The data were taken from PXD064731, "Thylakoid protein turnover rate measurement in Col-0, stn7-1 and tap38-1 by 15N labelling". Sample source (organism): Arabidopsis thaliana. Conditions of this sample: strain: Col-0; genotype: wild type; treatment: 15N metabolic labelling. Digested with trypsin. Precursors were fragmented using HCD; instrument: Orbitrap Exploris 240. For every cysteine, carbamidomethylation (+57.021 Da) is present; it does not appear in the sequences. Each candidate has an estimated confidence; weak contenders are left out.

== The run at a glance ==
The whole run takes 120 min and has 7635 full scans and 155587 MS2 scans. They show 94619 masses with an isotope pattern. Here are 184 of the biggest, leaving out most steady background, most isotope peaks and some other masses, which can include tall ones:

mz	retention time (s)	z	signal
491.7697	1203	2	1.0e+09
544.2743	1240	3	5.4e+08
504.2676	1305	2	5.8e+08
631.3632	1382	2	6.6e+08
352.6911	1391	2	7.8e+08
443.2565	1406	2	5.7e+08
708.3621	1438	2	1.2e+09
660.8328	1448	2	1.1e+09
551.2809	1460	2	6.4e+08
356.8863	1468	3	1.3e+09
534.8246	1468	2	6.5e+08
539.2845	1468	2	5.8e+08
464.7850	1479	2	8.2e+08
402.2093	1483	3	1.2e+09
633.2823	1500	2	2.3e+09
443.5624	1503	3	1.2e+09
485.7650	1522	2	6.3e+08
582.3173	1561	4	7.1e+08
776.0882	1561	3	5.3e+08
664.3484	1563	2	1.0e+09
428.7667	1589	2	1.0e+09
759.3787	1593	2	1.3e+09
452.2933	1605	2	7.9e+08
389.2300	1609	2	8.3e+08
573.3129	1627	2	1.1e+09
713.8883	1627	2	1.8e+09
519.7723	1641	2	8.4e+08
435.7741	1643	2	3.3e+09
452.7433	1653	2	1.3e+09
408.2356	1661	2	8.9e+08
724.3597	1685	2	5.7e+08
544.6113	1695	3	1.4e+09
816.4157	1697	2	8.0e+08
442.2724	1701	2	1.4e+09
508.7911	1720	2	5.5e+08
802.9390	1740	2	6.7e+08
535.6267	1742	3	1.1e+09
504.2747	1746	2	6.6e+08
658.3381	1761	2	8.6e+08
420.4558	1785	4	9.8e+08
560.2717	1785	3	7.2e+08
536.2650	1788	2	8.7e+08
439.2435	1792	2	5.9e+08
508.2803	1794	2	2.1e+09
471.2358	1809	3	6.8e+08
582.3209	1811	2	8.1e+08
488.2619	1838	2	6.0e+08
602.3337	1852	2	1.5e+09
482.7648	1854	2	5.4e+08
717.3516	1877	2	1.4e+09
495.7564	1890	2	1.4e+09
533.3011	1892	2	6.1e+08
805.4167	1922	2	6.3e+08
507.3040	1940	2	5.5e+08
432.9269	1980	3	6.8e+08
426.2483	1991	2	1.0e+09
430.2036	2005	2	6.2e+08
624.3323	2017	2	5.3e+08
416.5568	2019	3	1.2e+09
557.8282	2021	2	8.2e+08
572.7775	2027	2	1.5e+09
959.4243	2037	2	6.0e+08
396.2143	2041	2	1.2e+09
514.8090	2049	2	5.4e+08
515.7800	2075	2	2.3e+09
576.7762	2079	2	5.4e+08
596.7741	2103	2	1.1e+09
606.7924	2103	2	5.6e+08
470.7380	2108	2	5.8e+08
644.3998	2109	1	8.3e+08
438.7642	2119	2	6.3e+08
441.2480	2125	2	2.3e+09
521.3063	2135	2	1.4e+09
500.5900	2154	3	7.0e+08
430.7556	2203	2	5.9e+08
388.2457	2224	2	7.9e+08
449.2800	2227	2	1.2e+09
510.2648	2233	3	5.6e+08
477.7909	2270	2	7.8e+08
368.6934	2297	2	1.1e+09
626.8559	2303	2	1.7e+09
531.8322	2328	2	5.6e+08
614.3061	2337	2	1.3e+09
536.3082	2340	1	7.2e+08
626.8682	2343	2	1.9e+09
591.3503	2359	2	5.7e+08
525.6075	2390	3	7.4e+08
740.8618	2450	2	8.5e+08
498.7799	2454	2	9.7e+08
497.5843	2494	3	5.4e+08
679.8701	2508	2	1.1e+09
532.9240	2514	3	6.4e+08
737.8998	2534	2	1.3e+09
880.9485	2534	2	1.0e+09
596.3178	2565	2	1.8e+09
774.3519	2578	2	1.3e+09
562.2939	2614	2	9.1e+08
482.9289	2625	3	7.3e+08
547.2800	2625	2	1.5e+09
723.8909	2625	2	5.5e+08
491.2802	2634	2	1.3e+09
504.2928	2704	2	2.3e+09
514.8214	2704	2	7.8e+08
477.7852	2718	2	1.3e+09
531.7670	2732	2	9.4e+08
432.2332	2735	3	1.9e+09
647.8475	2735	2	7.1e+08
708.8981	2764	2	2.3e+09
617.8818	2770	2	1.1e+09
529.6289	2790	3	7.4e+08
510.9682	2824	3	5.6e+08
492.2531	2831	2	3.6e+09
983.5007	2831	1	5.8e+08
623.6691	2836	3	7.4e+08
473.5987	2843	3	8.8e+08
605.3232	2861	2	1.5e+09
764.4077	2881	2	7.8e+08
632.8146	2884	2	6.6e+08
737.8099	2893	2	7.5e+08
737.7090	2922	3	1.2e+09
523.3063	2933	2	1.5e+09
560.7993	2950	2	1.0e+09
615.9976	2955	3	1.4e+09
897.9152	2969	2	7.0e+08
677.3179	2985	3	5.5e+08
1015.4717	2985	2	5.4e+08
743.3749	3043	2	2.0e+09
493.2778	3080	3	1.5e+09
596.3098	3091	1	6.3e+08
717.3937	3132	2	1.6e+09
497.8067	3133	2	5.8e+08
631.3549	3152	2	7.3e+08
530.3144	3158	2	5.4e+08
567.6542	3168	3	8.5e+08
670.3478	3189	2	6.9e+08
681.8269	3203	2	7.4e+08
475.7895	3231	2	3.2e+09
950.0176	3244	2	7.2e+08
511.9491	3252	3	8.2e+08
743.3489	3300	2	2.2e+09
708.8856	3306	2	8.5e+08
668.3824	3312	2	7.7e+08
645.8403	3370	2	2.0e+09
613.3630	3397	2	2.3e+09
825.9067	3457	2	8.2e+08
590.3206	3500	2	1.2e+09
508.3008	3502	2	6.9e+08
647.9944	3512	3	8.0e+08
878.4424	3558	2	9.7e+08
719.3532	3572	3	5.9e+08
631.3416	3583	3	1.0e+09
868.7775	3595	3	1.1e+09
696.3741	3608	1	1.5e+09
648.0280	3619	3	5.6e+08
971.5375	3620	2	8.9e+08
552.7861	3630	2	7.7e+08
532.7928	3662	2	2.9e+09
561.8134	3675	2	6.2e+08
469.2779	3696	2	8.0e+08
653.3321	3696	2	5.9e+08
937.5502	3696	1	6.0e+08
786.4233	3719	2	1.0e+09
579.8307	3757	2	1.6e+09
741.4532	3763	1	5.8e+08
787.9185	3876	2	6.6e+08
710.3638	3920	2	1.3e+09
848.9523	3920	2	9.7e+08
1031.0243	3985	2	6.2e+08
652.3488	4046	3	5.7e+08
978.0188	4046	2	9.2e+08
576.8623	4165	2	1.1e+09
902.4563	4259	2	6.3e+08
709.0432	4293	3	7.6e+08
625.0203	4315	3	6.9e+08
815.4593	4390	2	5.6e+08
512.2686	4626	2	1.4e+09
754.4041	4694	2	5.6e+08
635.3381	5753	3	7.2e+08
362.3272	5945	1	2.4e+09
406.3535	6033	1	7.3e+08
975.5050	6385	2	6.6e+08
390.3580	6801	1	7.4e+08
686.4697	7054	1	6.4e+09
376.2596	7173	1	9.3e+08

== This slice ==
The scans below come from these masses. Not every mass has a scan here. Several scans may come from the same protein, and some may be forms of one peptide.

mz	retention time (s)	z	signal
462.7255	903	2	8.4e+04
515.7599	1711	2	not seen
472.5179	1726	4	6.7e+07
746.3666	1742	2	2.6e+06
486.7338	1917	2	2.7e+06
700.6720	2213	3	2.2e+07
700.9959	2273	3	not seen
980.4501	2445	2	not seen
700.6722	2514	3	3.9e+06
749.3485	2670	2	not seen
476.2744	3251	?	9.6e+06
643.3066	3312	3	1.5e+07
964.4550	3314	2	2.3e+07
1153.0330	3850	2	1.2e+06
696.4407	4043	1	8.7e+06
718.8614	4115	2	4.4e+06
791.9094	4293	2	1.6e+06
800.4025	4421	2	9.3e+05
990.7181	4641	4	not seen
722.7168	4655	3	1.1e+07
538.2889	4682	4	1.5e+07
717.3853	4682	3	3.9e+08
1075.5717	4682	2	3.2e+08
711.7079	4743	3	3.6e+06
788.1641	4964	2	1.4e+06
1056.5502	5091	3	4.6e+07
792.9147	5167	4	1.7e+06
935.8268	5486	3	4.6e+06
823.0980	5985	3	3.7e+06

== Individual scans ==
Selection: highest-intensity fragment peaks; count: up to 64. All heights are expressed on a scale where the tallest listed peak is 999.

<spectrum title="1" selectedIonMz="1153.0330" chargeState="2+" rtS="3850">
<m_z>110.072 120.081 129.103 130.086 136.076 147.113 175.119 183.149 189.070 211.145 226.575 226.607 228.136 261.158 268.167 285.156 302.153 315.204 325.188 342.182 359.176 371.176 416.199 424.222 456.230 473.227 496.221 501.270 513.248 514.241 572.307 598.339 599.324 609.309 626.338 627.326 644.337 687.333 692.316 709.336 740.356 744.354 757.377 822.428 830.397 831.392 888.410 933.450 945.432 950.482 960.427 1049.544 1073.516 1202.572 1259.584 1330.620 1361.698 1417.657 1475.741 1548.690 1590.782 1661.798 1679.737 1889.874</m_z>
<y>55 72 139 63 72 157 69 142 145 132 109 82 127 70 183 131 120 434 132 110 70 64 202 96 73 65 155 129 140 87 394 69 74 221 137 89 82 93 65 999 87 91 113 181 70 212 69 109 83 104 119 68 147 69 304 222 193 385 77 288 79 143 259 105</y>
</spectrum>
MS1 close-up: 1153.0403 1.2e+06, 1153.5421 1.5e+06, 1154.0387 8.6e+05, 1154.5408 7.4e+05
Peptide call: MGINPIMMSAGELESGN(deam)AGEPAK
Assignment confidence: 99%
Other possibilities: nothing close
Annotation:
709.336 → y15++
315.204 → y3+
572.307 → y6+
1417.657 → y15+
1259.584 → y13+
1548.690 → y16+
1679.737 → y17+
1330.620 → y14+
609.309 → b6-NH3+
831.392 → y9+
416.199 → b4+
147.113 → y1+
496.221 → b5-NH3+
1073.516 → y11+
189.070 → b2+
183.149 → internal PI-CO
513.248 → b5+
129.103 → y1-H2O+
626.338 → b6+
211.145 → internal PI
325.188 → internal INP
285.156 → internal GIN
501.270 → y5+
228.136 → internal IN
302.153 → b3+
960.427 → y10+
757.377 → b7+
1889.874 → y19+
687.333 → y7+
744.354 → y8+
740.356 → b7-NH3+
945.432 → y19++
456.230 → internal NPIM
1202.572 → y12+
888.410 → b8+
598.339 → a6+
473.227 → internal PIMM
130.086 → y1-NH3+

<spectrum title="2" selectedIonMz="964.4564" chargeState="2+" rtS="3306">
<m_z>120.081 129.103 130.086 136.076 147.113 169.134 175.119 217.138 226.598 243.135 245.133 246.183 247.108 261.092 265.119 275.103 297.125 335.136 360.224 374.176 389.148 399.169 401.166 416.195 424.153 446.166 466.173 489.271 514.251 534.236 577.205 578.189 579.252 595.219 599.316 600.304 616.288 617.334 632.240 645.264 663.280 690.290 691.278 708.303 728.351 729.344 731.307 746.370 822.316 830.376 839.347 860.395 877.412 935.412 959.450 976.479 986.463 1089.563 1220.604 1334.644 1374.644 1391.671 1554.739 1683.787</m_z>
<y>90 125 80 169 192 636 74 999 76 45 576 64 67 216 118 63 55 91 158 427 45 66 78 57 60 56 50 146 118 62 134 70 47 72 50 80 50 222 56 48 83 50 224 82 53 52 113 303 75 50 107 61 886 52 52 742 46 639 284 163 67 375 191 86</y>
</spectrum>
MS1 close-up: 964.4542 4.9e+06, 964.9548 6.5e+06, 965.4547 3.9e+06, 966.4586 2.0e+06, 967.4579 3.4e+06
Peptide call: LMEYGNMLVMEQENVK
Assignment confidence: 99%
Other possibilities: nothing close
Annotation:
217.138 → a2+
877.412 → y7+
976.479 → y8+
1089.563 → y9+
245.133 → b2+
374.176 → b3+
1391.671 → y12+
746.370 → y6+
1220.604 → y10+
691.278 → b6-NH3+
617.334 → y5+
261.092 → internal ME
147.113 → y1+
1554.739 → y13+
136.076 → immonium Y
1334.644 → y11+
360.224 → y3+
489.271 → y4+
129.103 → y1-H2O+
839.347 → b7+
335.136 → internal YGN
1683.787 → y14+
708.303 → b6+
600.304 → y5-NH3+
130.086 → y1-NH3+
822.316 → b7-NH3+
1374.644 → y12-NH3+
246.183 → y2+
860.395 → y7-NH3+
424.153 → internal MEY
416.195 → internal GNML
959.450 → y8-NH3+
935.412 → b8-NH3+
729.344 → y6-NH3+
599.316 → y5-H2O+
690.290 → b6-H2O+
389.148 → internal MEQ

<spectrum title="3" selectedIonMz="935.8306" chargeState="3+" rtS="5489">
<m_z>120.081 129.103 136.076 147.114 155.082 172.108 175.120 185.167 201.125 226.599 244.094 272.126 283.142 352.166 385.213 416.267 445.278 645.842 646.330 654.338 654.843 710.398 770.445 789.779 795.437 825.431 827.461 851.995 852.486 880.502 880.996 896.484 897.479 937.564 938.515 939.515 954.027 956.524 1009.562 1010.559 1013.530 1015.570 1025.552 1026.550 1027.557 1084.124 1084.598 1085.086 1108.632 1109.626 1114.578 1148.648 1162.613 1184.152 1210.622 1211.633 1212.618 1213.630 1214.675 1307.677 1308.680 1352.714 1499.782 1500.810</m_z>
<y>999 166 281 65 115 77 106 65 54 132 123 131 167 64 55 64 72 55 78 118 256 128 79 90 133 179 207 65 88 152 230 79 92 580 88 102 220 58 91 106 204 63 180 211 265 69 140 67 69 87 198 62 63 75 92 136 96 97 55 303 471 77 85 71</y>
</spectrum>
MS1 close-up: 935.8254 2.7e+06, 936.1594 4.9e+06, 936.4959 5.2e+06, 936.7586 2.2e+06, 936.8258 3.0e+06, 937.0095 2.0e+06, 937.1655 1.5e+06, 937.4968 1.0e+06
Peptide call: IKD(-h2o)EDIVTLVDQFPGQSIDFFGALR
Assignment confidence: 40%
Other possibilities: IKDED(-h2o)IVTLVDQFPGQSIDFFGALR 40%; IKDE(-h2o)DIVTLVDQFPGQSIDFFGALR 10%
Same sequence; the site is what is uncertain.
Annotation (top candidate):
120.081 → immonium F
1308.680 → y12+ isotope
1307.677 → y12+
1027.557 → y9+ 2nd isotope
1026.550 → y9+ isotope
1025.552 → y9+
825.431 → y7+
283.142 → internal PGQ
1211.633 → y11+ isotope
795.437 → b7+
710.398 → y6+
654.338 → y12++
175.120 → y1+
1010.559 → b9+ isotope
939.515 → y8+ isotope
1210.622 → y11+
1009.562 → b9+
938.515 → y8+
1109.626 → b10+ isotope
896.484 → b8+
1108.632 → b10+
416.267 → y4+
352.166 → internal FFG
645.842 → y12-NH3++

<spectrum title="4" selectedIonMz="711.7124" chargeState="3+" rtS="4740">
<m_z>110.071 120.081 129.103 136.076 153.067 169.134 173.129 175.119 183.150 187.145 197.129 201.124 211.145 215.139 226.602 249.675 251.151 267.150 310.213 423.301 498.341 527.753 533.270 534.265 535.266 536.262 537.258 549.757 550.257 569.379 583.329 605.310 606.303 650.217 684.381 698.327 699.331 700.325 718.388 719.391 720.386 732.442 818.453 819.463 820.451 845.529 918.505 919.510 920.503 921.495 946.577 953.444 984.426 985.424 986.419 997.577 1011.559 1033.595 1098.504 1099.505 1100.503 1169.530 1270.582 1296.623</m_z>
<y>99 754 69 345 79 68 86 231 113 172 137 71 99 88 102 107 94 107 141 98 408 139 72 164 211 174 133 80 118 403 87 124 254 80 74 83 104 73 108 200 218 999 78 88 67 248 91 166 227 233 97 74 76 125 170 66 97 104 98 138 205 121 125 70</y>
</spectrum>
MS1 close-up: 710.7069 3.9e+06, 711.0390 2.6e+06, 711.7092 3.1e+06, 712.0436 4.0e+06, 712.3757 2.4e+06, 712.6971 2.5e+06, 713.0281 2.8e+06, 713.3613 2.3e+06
Peptide call: VPIICTGN(-nh3)DFSTLYAPLIR
Assignment confidence: 70%
Other possibilities: nothing close
Annotation:
732.442 → y6+
120.081 → immonium F
498.341 → y4+
569.379 → y5+
136.076 → immonium Y
845.529 → y7+
175.119 → y1+
1100.503 → b10+
187.145 → internal TL-CO
310.213 → b3+
197.129 → b2+
1270.582 → b12-H2O+
1169.530 → b11-H2O+
183.150 → internal PI-CO
249.675 → y4++
211.145 → internal PI
423.301 → b4+
946.577 → y8+
215.139 → internal TL
583.329 → b5+
684.381 → b6+
953.444 → b9+
169.134 → a2+

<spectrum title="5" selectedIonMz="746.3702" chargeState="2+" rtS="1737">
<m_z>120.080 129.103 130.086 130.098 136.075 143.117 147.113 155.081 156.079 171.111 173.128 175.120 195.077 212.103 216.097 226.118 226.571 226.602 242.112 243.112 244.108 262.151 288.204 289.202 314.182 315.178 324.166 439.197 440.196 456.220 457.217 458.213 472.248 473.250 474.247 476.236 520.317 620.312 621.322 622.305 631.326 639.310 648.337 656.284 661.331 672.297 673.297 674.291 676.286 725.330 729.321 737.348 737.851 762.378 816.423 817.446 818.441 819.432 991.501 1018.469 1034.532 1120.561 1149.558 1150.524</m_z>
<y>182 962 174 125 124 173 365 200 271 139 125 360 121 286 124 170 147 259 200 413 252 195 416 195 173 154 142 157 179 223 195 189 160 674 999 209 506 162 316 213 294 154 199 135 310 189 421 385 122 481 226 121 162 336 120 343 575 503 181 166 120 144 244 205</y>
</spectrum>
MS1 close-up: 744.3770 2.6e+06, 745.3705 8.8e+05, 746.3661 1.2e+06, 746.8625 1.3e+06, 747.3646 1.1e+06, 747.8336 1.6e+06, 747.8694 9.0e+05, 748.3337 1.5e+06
Peptide call: NPTNVQLPGM(ox)YNK
Assignment confidence: 30%
Other possibilities: nothing close
Annotation:
129.103 → y1-H2O+
725.330 → y6+
147.113 → y1+
661.331 → y6-CH4SO+
212.103 → b2+
130.086 → y1-NH3+
737.851 → prec-NH3++
136.075 → immonium Y
195.077 → b2-NH3+
737.348 → prec-H2O++

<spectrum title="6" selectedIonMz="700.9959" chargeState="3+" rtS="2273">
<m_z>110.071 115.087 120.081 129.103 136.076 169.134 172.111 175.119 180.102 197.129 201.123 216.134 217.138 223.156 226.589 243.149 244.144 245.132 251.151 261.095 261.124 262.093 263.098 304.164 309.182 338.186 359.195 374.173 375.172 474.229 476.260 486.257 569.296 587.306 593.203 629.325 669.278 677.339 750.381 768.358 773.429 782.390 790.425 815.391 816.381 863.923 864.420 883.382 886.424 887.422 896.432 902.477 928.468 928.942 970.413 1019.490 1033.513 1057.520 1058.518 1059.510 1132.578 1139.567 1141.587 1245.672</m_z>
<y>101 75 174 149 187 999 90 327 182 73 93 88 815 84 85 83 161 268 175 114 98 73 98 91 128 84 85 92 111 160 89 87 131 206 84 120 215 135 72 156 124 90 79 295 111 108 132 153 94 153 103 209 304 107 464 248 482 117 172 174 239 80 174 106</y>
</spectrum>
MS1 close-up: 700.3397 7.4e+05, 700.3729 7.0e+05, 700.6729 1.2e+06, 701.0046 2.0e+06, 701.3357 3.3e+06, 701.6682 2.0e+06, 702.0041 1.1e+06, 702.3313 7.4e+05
Peptide call: LMEYGN(deam)M(ox)LVMEQENVKR
Assignment confidence: 40%
Other possibilities: LMEYGNM(ox)LVMEQENVKR selected as M+1 40%
Either deamidation, or the instrument picked a heavier isotope.
Annotation (top candidate):
217.138 → a2+
1033.513 → y8+
175.119 → y1+
245.132 → b2+
1132.578 → y9+
902.477 → y7+
136.076 → immonium Y
864.420 → y14++
773.429 → y6+
928.942 → y15++
1245.672 → y10+
374.173 → b3+

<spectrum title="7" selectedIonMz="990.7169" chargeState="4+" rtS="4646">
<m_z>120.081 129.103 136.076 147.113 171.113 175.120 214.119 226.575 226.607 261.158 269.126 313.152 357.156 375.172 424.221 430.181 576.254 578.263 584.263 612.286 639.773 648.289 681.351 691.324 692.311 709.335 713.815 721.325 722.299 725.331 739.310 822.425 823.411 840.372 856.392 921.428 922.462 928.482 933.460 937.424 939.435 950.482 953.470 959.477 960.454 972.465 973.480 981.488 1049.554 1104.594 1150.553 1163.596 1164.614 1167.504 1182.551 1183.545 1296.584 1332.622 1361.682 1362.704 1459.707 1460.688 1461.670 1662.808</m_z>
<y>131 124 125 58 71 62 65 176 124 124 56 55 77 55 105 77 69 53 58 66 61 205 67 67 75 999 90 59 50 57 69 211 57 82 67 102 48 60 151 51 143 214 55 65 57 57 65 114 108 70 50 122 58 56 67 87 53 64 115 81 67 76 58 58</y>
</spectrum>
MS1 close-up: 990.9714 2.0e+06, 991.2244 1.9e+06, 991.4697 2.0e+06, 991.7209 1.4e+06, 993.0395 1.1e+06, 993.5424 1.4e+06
Peptide call: MGGTTQYTVNNQMVNATLM(ox)NIADNPTNVQLPGMYNK
Assignment confidence: 80%
Other possibilities: MGGTTQYTVNNQM(ox)VNATLMNIADNPTNVQLPGMYNK 10%
Same sequence; the site is what is uncertain.
Annotation (top candidate):
709.335 → y6+
950.482 → y8+
822.425 → y7+
933.460 → y8-NH3+
939.435 → b9+
136.076 → immonium Y
261.158 → y2+
129.103 → y1-H2O+
1163.596 → y10+
1361.682 → y12+
1049.554 → y9+
424.221 → y3+
921.428 → b9-H2O+
840.372 → b8+
357.156 → internal NNQ
430.181 → b5-H2O+
692.311 → y6-NH3+
576.254 → b6+
739.310 → b7+
681.351 → y12++
612.286 → y5+
214.119 → internal VN
147.113 → y1+
1167.504 → b11+
313.152 → internal NPT
375.172 → internal LM(ox)N
722.299 → b7-NH3+

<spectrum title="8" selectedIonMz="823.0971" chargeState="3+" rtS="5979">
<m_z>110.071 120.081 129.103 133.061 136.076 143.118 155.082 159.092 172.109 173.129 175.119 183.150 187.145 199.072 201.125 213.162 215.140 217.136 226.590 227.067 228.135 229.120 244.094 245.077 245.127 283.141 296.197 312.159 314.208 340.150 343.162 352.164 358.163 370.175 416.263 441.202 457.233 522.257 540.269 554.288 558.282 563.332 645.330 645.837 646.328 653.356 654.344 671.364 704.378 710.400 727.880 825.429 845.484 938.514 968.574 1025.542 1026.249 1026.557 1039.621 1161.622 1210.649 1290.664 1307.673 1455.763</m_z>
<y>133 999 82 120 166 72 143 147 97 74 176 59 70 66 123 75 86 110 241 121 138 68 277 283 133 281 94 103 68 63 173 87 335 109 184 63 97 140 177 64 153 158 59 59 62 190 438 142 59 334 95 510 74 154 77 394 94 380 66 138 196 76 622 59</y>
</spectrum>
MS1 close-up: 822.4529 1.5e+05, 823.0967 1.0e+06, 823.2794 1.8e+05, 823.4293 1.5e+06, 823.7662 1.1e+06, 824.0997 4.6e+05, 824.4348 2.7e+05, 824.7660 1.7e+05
Peptide call: EDIVTLVDQFPGQSIDFFGALR
Assignment confidence: 99%
Other possibilities: nothing close
Annotation:
120.081 → immonium F
1307.673 → y12+
825.429 → y7+
654.344 → y12++
1025.542 → y9+
358.163 → b3+
710.400 → y6+
245.077 → b2+
283.141 → internal PGQ
244.094 → internal DQ
653.356 → b6-H2O+
416.263 → y4+
540.269 → b5-H2O+
175.119 → y1+
343.162 → internal VDQ
563.332 → y5+
938.514 → y8+
558.282 → b5+
155.082 → internal PG
671.364 → b6+
201.125 → internal VT
227.067 → b2-H2O+
370.175 → internal PGQS
457.233 → b4+
727.880 → y13++
296.197 → internal IVT-H2O
352.164 → internal FFG
215.140 → internal TL
1290.664 → y12-NH3+
213.162 → internal IV
173.129 → internal VT-CO
187.145 → internal TL-CO
314.208 → internal IVT
229.120 → internal DI
340.150 → b3-H2O+
645.837 → y12-NH3++

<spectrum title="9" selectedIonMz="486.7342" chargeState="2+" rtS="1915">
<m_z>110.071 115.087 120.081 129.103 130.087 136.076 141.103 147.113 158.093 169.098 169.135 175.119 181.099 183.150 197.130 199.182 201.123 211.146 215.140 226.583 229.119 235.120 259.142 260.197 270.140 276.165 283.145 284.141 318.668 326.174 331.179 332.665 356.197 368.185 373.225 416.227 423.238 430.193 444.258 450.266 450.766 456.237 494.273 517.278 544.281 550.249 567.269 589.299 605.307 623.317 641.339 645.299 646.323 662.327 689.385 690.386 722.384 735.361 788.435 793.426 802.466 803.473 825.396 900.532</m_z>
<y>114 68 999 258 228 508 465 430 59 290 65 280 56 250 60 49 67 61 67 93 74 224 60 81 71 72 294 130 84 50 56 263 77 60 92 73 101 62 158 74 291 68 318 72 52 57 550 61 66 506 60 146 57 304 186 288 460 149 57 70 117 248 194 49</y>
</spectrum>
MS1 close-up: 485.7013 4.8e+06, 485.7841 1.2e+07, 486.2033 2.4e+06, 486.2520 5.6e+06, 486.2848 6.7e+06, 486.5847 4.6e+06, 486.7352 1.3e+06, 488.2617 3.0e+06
Peptide call: FYW(diox)APTR
Assignment confidence: 90%
Other possibilities: nothing close
Annotation:
120.081 → immonium F
136.076 → immonium Y
662.327 → y5+
283.145 → a2+
175.119 → y1+
825.396 → y6+
444.258 → y4+
645.299 → y5-NH3+
373.225 → y3+
356.197 → y3-NH3+
276.165 → y2+
259.142 → y2-NH3+
158.093 → y1-NH3+

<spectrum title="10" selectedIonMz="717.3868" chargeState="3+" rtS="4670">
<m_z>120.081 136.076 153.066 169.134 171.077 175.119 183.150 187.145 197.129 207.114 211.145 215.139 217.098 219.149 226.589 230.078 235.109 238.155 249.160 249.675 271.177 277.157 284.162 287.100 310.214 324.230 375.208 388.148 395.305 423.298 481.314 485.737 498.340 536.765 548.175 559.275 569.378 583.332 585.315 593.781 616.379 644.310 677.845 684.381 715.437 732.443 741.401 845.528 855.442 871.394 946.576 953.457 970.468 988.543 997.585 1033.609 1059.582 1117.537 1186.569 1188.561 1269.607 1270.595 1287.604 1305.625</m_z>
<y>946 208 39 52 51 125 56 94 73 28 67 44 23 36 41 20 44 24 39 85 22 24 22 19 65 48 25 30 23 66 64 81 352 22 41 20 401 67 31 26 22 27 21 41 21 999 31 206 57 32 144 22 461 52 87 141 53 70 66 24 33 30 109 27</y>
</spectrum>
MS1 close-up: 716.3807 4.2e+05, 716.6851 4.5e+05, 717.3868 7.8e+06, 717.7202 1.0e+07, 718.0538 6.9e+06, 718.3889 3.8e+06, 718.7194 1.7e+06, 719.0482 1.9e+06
Peptide call: VPIICTGNDFSTLYAPLIR
Assignment confidence: 98%
Other possibilities: nothing close
Annotation:
732.443 → y6+
120.081 → immonium F
970.468 → b9+
569.378 → y5+
498.340 → y4+
136.076 → immonium Y
845.528 → y7+
946.576 → y8+
1033.609 → y9+
175.119 → y1+
1287.604 → b12-H2O+
187.145 → internal TL-CO
249.675 → y4++
197.129 → b2+
1117.537 → b10+
583.332 → b5+
211.145 → internal PI
1186.569 → b11-H2O+
423.298 → b4+
310.214 → b3+
481.314 → y4-NH3+
855.442 → b8+
183.150 → internal PI-CO
169.134 → a2+
324.230 → internal PII
235.109 → internal FS
215.139 → internal TL
684.381 → b6+
249.160 → internal LY-CO
741.401 → b7+
388.148 → internal TGND
207.114 → internal FS-CO
1305.625 → b12+
277.157 → internal LY
217.098 → internal FS-H2O
395.305 → a4+
271.177 → y2-NH3+
230.078 → internal ND
287.100 → internal GND

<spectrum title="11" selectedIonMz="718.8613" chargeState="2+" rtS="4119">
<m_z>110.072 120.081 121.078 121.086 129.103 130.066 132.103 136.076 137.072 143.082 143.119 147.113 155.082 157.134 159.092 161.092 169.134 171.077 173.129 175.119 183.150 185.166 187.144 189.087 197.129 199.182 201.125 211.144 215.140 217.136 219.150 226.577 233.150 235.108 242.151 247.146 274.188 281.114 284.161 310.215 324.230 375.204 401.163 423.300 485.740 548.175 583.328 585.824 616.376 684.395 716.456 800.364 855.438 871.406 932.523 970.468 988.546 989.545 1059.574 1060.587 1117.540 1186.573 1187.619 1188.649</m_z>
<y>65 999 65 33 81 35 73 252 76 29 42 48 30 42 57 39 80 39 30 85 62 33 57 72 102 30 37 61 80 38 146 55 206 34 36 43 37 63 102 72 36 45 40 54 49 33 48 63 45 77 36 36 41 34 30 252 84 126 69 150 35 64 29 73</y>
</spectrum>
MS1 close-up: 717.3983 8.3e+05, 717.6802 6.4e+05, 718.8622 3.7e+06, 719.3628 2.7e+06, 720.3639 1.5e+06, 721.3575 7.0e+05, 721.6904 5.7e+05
Relative to scan 10, this peptide measures about 713.43 Da lighter. Shared peaks include that scan's b2+, b3+, b4+, b5+, b8+, b9+ and b10+. Moved by the same mass: that scan's y7+ to 132.103 (y1+ here), y8+ to 233.150 (y2+ here).
Peptide call: VPIICTGNDFSTL
Assignment confidence: 99%
Other possibilities: nothing close
Annotation:
120.081 → immonium F
970.468 → b9+
233.150 → y2+
197.129 → b2+
215.140 → y2-H2O+
169.134 → a2+
132.103 → y1+
310.215 → b3+
189.087 → internal ST
1186.573 → b11-H2O+
183.150 → internal PI-CO
211.144 → internal PI
423.300 → b4+
583.328 → b5+
855.438 → b8+
161.092 → internal ST-CO
171.077 → internal ST-H2O
324.230 → internal PII
1117.540 → b10+
235.108 → internal FS
121.086 → immonium F isotope

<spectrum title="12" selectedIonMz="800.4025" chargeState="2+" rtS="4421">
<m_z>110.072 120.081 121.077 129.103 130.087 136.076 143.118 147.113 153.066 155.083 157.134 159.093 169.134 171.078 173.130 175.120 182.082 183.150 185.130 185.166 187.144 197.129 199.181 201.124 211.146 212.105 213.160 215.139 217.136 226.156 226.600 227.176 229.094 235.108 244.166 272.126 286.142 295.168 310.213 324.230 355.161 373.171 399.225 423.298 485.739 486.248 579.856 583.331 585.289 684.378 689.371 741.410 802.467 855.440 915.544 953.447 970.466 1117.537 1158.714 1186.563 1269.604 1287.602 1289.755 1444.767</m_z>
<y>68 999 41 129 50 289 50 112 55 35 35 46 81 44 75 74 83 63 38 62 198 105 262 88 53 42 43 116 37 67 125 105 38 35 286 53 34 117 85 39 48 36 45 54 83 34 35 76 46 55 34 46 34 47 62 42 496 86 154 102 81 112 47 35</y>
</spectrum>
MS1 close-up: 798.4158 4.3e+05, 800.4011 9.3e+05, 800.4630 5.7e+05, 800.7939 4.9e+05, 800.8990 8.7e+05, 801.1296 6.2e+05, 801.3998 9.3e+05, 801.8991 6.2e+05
Relative to scan 11, this peptide measures about 163.08 Da heavier. Recurring here: that scan's b2+, b3+, b4+, b5+, b8+, b9+ and b10+.
Peptide call: VPIICTGNDFSTLY
Assignment confidence: 90%
Other possibilities: nothing close
Annotation:
120.081 → immonium F
970.466 → b9+
136.076 → immonium Y
199.181 → internal II-CO
187.144 → internal TL-CO
295.168 → y2+
215.139 → internal TL
1287.602 → b12-H2O+
197.129 → b2+
227.176 → internal II
1186.563 → b11-H2O+
1117.537 → b10+
310.213 → b3+
182.082 → y1+
169.134 → a2+
583.331 → b5+
183.150 → internal PI-CO
684.378 → b6+
423.298 → b4+
211.146 → internal PI
855.440 → b8+
953.447 → b9-NH3+
324.230 → internal PII
235.108 → internal FS

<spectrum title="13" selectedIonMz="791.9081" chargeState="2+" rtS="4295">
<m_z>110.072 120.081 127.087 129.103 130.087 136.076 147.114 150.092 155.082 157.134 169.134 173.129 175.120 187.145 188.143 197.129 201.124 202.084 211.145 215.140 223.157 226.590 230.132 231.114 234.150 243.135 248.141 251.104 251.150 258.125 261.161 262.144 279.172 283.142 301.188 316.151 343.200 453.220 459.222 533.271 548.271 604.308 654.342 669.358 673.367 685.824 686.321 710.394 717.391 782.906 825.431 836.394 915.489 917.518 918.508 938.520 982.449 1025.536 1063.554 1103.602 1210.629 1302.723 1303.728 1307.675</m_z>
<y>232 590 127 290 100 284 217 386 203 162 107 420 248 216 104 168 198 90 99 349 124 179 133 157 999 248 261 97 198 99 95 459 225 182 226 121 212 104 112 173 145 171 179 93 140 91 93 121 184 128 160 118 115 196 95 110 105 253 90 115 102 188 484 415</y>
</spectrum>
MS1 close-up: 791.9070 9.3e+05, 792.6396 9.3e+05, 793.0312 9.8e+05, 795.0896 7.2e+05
Against scan 8, the neutral mass is about 884.47 Da lighter. Recurring here: scan 8's y1+, y6+, y7+, y8+, y9+, y12+ and y12++.
Peptide call: QFPGQSIDFFGALR
Assignment confidence: 99%
Other possibilities: nothing close
Annotation:
120.081 → immonium F
1307.675 → y12+
248.141 → a2+
1025.536 → y9+
175.120 → y1+
283.142 → internal PGQ
654.342 → y12++
825.431 → y7+
782.906 → prec-H2O++
316.151 → internal SID
710.394 → y6+
938.520 → y8+
1210.629 → y11+
258.125 → b2-H2O+

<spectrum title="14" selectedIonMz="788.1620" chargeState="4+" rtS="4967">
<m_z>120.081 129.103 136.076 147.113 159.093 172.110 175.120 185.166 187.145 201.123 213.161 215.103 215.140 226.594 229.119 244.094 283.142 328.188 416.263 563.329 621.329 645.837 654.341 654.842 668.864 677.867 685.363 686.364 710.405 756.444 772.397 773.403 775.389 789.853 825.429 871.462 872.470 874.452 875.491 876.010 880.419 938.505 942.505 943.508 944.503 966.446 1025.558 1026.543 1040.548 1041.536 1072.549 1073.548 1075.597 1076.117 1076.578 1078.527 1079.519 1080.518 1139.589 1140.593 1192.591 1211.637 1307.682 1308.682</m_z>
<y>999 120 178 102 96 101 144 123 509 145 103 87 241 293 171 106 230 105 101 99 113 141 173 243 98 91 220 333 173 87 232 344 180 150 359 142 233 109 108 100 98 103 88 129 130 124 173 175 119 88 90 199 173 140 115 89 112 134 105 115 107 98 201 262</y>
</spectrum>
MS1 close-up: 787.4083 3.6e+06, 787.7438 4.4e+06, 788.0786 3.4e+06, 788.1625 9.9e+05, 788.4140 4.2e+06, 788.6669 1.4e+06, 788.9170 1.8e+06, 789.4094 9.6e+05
Peptide call: TDKIKDEDIVTLVD(-h2o)QFPGQSIDFFGALR
Assignment confidence: 10%
Other possibilities: TD(-h2o)KIKDEDIVTLVDQFPGQSIDFFGALR 5%; TDKIKD(-h2o)EDIVTLVDQFPGQSIDFFGALR 5%; TDKIKDED(-h2o)IVTLVDQFPGQSIDFFGALR 5%
Same sequence; the site is what is uncertain.
Annotation (top candidate):
120.081 → immonium F
825.429 → y7+
686.364 → b12++
1308.682 → y12+ isotope
654.842 → y12++ isotope
283.142 → internal PGQ
1307.682 → y12+
654.341 → y12++
710.405 → y6+
1025.558 → y9+
175.120 → y1+
645.837 → y12-NH3++
1140.593 → b10-NH3+
1192.591 → y11-H2O+
328.188 → internal DIV
1139.589 → b10-H2O+
938.505 → y8+
416.263 → y4+
563.329 → y5+
677.867 → b12-NH3++

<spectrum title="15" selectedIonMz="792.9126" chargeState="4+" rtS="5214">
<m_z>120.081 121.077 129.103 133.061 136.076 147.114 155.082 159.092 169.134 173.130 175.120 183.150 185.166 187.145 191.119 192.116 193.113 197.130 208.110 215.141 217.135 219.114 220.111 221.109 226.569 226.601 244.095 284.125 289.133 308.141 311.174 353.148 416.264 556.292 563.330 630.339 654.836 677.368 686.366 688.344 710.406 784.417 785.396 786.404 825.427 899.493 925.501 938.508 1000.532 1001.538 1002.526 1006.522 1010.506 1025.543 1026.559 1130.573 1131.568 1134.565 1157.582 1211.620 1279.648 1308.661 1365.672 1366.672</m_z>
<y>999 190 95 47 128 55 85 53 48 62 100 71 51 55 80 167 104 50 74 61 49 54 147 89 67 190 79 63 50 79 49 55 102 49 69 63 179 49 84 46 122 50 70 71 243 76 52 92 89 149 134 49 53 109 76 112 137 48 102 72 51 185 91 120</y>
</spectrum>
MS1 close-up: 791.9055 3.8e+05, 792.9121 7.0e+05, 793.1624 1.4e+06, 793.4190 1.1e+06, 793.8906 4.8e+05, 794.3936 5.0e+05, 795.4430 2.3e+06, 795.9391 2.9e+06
Relative to scan 8, the neutral mass is about 701.35 Da heavier. The peaks in common include scan 8's y1+, y4+, y5+, y6+, y7+, y8+ and y9+.
Peptide call: TDKIKDEDIVTLVDQFPGQ(deam)SIDFFGALR
Assignment confidence: 85%
Other possibilities: nothing close
Annotation:
120.081 → immonium F
825.427 → y7+
1308.661 → y12+
654.836 → y12++
710.406 → y6+
1025.543 → y9+
416.264 → y4+
175.120 → y1+
938.508 → y8+
686.366 → b12++
1211.620 → y11+
563.330 → y5+
284.125 → internal PGQ(deam)
784.417 → b14-H2O++
677.368 → b12-H2O++
1006.522 → y18++

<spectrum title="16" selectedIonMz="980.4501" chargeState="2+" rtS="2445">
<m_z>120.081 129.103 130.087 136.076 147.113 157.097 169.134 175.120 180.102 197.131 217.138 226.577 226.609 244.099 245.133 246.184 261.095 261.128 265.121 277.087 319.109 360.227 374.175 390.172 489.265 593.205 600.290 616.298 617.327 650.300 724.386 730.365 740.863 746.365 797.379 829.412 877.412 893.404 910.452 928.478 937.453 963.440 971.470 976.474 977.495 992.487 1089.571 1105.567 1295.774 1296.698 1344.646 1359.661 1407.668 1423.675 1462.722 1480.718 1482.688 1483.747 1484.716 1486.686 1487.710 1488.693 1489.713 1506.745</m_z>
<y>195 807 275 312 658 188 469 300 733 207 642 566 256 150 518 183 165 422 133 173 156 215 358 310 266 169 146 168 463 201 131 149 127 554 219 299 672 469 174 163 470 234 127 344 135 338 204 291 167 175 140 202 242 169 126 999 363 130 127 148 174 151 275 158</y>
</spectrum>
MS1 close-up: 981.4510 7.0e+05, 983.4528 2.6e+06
Relative to scan 2, the neutral mass is about 31.99 Da heavier. The peaks in common include that scan's y2+, y3+, y4+, y5+, y6+, y7+, y8+ and y9+.
Peptide call: LM(ox)EYGNM(ox)LVMEQENVK
Assignment confidence: 85%
Other possibilities: LMEYGNM(ox)LVM(ox)EQENVK 5%; LM(ox)EYGNMLVM(ox)EQENVK 5%
Same sequence; the site is what is uncertain.
Annotation (top candidate):
129.103 → y1-H2O+
877.412 → y7+
147.113 → y1+
746.365 → y6+
617.327 → y5+
261.128 → b2+
976.474 → y8+
136.076 → immonium Y
390.172 → b3+
130.087 → y1-NH3+
489.265 → y4+
1407.668 → y12+
360.227 → y3+
197.131 → b2-CH4SO+
1089.571 → y9+
246.184 → y2+
319.109 → internal GNM(ox)

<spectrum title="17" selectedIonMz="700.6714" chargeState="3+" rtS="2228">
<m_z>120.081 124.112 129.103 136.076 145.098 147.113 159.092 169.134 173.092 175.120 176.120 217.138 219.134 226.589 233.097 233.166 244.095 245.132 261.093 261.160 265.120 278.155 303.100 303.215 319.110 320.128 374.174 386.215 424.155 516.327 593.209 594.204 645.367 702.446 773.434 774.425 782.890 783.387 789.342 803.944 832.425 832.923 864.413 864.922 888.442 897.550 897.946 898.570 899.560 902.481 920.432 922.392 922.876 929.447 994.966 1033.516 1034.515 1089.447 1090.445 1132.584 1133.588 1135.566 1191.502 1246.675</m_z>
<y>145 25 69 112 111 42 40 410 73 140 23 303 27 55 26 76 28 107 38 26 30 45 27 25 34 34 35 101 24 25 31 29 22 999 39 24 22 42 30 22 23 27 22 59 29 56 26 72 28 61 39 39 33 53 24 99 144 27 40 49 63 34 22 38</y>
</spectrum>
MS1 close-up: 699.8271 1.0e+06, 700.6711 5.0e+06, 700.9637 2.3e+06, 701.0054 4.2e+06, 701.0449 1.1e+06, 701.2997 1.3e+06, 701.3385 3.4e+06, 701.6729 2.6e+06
Peptide call: LMEYGNM(ox)LVMEQENVKR
Assignment confidence: 98%
Other possibilities: nothing close
Annotation:
217.138 → a2+
175.120 → y1+
136.076 → immonium Y
245.132 → b2+
1033.516 → y8+
1133.588 → y9+ isotope
902.481 → y7+
1132.584 → y9+
773.434 → y6+
374.174 → b3+
319.110 → internal GNM(ox)
303.215 → y2+
516.327 → y4+
424.155 → internal MEY
645.367 → y5+

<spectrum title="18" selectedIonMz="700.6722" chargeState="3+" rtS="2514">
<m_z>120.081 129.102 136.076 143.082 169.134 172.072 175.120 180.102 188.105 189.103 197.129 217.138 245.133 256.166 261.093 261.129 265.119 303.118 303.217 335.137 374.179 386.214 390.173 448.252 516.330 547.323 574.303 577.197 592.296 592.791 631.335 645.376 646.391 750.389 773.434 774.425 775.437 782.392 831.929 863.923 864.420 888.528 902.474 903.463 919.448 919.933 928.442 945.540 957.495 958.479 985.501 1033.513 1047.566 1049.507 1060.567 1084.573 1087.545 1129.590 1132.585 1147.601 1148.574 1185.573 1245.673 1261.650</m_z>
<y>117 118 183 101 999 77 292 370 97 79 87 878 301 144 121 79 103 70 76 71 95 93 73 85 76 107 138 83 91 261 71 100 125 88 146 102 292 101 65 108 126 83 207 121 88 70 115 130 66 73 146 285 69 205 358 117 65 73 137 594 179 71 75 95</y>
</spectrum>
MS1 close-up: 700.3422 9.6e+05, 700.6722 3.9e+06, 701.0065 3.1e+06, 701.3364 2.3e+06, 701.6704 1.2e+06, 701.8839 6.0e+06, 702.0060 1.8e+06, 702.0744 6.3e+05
The same precursor as scan 17, but 5 min later. A modification may sit on another residue here, which would move the fragments between the two sites. The peaks in common include that scan's b2+, b3+, y1+, y2+, y4+, y5+, y6+ and y7+.
Peptide call: LMEYGNMLVM(ox)EQENVKR
Assignment confidence: 80%
Other possibilities: LMEYGNM(ox)LVMEQENVKR 20%
Same sequence; the site is what is uncertain.
Annotation (top candidate):
217.138 → a2+
245.133 → b2+
175.120 → y1+
902.474 → y7+
1049.507 → y8+
136.076 → immonium Y
1148.574 → y9+
773.434 → y6+
864.420 → y14++ isotope
1084.573 → y9-CH4SO+
928.442 → y15++
863.923 → y14++
782.392 → y13++
645.376 → y5+
374.179 → b3+
1261.650 → y10+
919.448 → y15-H2O++
750.389 → y13-CH4SO++
303.217 → y2+
516.330 → y4+
631.335 → y10++
335.137 → internal YGN
919.933 → y15-NH3++

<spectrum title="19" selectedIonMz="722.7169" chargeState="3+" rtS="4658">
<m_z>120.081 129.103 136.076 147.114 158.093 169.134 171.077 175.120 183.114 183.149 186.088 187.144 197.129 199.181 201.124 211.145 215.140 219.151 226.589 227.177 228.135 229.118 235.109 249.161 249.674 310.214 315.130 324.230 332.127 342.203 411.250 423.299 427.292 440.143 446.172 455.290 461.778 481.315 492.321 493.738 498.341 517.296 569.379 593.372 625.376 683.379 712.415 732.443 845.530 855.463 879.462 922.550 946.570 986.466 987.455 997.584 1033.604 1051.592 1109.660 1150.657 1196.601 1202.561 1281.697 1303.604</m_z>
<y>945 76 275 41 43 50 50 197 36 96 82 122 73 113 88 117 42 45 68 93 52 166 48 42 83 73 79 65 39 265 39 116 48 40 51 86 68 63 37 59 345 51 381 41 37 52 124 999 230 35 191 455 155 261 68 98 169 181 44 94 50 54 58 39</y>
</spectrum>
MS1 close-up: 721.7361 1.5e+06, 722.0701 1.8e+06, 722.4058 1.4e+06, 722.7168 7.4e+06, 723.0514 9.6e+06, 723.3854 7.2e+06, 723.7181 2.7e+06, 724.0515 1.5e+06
Peptide call: unknown

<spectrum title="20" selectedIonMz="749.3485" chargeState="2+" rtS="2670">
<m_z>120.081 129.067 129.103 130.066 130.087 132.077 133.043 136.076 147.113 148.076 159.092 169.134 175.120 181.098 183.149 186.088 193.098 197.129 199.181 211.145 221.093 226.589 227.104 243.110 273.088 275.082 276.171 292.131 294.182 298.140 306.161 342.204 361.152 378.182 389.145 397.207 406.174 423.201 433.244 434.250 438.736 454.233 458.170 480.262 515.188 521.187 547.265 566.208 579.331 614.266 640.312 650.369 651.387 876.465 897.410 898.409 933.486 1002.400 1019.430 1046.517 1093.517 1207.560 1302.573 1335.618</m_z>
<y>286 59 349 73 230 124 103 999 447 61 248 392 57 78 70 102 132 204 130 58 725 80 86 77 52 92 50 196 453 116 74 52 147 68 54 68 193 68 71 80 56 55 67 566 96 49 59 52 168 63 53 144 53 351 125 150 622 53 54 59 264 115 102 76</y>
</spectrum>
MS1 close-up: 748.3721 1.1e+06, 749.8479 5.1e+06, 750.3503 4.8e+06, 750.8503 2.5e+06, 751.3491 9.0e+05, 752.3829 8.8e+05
Peptide call: unknown

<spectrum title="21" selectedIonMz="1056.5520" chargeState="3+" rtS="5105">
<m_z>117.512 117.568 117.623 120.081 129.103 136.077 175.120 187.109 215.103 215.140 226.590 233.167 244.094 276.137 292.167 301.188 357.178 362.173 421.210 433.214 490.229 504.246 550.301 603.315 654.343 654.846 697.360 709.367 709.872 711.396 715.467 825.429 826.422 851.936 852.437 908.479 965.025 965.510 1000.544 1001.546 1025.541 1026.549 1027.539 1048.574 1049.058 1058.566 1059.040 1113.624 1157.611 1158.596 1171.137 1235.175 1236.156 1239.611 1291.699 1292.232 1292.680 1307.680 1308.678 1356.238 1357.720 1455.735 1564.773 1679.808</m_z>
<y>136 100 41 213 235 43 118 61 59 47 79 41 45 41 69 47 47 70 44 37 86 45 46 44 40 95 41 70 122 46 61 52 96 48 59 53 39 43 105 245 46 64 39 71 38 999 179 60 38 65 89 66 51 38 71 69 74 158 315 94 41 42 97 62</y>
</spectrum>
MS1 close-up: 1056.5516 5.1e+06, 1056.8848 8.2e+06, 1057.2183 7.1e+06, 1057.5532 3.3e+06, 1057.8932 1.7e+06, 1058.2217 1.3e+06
Against scan 15, this peptide measures about 0.99 Da lighter. Recurring here: that scan's y1+, y7+ and y9+. Moved by the same mass, divided by the ion's charge: scan 15's y12+ to 1307.680, y12++ to 654.343.
Peptide call: TDKIKDEDIVTLVDQFPGQSIDFFGALR
Assignment confidence: 60%
Other possibilities: nothing close
Annotation:
120.081 → immonium F
1307.680 → y12+
175.120 → y1+
825.429 → y7+
1025.541 → y9+
654.343 → y12++
1157.611 → b10+

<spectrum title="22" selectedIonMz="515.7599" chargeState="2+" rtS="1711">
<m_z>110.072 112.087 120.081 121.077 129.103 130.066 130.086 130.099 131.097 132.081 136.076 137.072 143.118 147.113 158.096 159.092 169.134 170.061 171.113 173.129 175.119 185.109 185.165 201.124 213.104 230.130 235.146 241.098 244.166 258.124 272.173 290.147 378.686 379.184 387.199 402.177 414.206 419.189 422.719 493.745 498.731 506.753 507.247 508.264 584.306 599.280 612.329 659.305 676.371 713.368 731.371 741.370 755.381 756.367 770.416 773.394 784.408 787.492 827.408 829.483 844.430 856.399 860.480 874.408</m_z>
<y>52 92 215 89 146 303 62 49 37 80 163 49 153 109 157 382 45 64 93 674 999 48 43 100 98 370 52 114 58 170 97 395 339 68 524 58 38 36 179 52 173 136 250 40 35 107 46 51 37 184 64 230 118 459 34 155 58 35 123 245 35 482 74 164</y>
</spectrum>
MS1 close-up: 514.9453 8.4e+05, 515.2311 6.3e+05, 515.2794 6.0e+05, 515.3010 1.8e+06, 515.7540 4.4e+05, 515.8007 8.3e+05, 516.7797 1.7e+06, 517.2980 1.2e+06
Peptide call: WAPTREDR
Assignment confidence: 95%
Other possibilities: nothing close
Annotation:
175.119 → y1+
387.199 → y6++
856.399 → b7+
756.367 → y6-NH3+
290.147 → y2+
159.092 → immonium W
230.130 → a2+
378.686 → y6-NH3++
507.247 → prec-NH3++
741.370 → b6+
422.719 → y7++
258.124 → b2+
773.394 → y6+
506.753 → prec-H2O++
827.408 → y7-NH3+
755.381 → y6-H2O+
599.280 → internal PTRED
112.087 → immonium R-NH3
612.329 → b5+
414.206 → y7-NH3++
419.189 → y3+
844.430 → y7+

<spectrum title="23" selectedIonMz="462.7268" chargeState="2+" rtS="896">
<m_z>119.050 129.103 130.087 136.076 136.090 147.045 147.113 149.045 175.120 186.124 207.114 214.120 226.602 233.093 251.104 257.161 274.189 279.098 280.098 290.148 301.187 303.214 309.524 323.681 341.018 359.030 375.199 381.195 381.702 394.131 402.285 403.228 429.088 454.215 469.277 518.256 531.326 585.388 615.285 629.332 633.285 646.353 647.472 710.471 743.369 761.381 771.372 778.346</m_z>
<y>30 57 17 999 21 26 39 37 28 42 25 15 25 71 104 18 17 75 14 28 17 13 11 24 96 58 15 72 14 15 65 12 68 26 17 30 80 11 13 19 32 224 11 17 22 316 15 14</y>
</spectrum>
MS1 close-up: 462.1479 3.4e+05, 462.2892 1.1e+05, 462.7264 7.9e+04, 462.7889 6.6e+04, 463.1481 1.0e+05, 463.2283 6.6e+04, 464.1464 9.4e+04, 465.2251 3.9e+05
Peptide call: YDDEVRK
Assignment confidence: 99%
Other possibilities: nothing close
Annotation:
136.076 → immonium Y
761.381 → y6+
646.353 → y5+
251.104 → a2+
531.326 → y4+
279.098 → b2+
381.195 → y6++
402.285 → y3+
129.103 → y1-H2O+
147.113 → y1+
454.215 → prec-NH3++
323.681 → y5++
743.369 → y6-H2O+
629.332 → y5-NH3+
257.161 → y4-H2O++
130.087 → y1-NH3+
778.346 → b6+
303.214 → y2+

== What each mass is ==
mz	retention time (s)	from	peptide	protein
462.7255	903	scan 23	YDDEVRK	RCA
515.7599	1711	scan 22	WAPTREDR	RCA
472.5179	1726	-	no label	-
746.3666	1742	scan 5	NPTNVQLPGM(ox)YNK (only a guess)	RCA, if the peptide is right
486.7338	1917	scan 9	FYW(diox)APTR	RCA
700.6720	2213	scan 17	LMEYGNM(ox)LVMEQENVKR	RCA
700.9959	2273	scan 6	LMEYGN(deam)M(ox)LVMEQENVKR (only a guess)	RCA, if the peptide is right
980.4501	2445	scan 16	LM(ox)EYGNM(ox)LVMEQENVK (site uncertain)	RCA
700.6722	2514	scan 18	LMEYGNMLVM(ox)EQENVKR (site uncertain)	RCA
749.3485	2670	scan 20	no label	-
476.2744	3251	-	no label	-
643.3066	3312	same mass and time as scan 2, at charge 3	LMEYGNMLVMEQENVK	RCA
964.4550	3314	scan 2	LMEYGNMLVMEQENVK	RCA
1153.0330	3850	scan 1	MGINPIMMSAGELESGN(deam)AGEPAK	RCA
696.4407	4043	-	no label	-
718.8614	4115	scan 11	VPIICTGNDFSTL	RCA
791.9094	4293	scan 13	QFPGQSIDFFGALR	RCA
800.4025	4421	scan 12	VPIICTGNDFSTLY	RCA
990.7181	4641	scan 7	MGGTTQYTVNNQMVNATLM(ox)NIADNPTNVQLPGMYNK (site uncertain)	RCA
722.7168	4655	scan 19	no label	-
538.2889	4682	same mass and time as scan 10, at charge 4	VPIICTGNDFSTLYAPLIR	RCA
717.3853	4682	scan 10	VPIICTGNDFSTLYAPLIR	RCA
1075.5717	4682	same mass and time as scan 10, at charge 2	VPIICTGNDFSTLYAPLIR	RCA
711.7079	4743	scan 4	VPIICTGN(-nh3)DFSTLYAPLIR (uncertain)	RCA, if the peptide is right
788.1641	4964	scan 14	TDKIKDEDIVTLVD(-h2o)QFPGQSIDFFGALR (only a guess)	RCA, if the peptide is right
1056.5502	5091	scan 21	TDKIKDEDIVTLVDQFPGQSIDFFGALR (uncertain)	RCA, if the peptide is right
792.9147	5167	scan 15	TDKIKDEDIVTLVDQFPGQ(deam)SIDFFGALR	RCA
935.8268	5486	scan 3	IKD(-h2o)EDIVTLVDQFPGQSIDFFGALR (site uncertain)	RCA
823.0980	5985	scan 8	EDIVTLVDQFPGQSIDFFGALR	RCA

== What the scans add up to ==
- Scans 1, 2, 3, 7, 8, 9, 10, 11, 12, 13, 15, 16, 17, 18, 22 and 23: 14 peptides of Ribulose bisphosphate carboxylase/oxygenase activase, chloroplastic (RCA, P10896). These scans cover residues 182-204, 237-272, 278-296, 303-312, 322-349, 353-359 and 393-409 of its 474 residues. Scans 4, 5, 6, 14 and 21 may belong here too.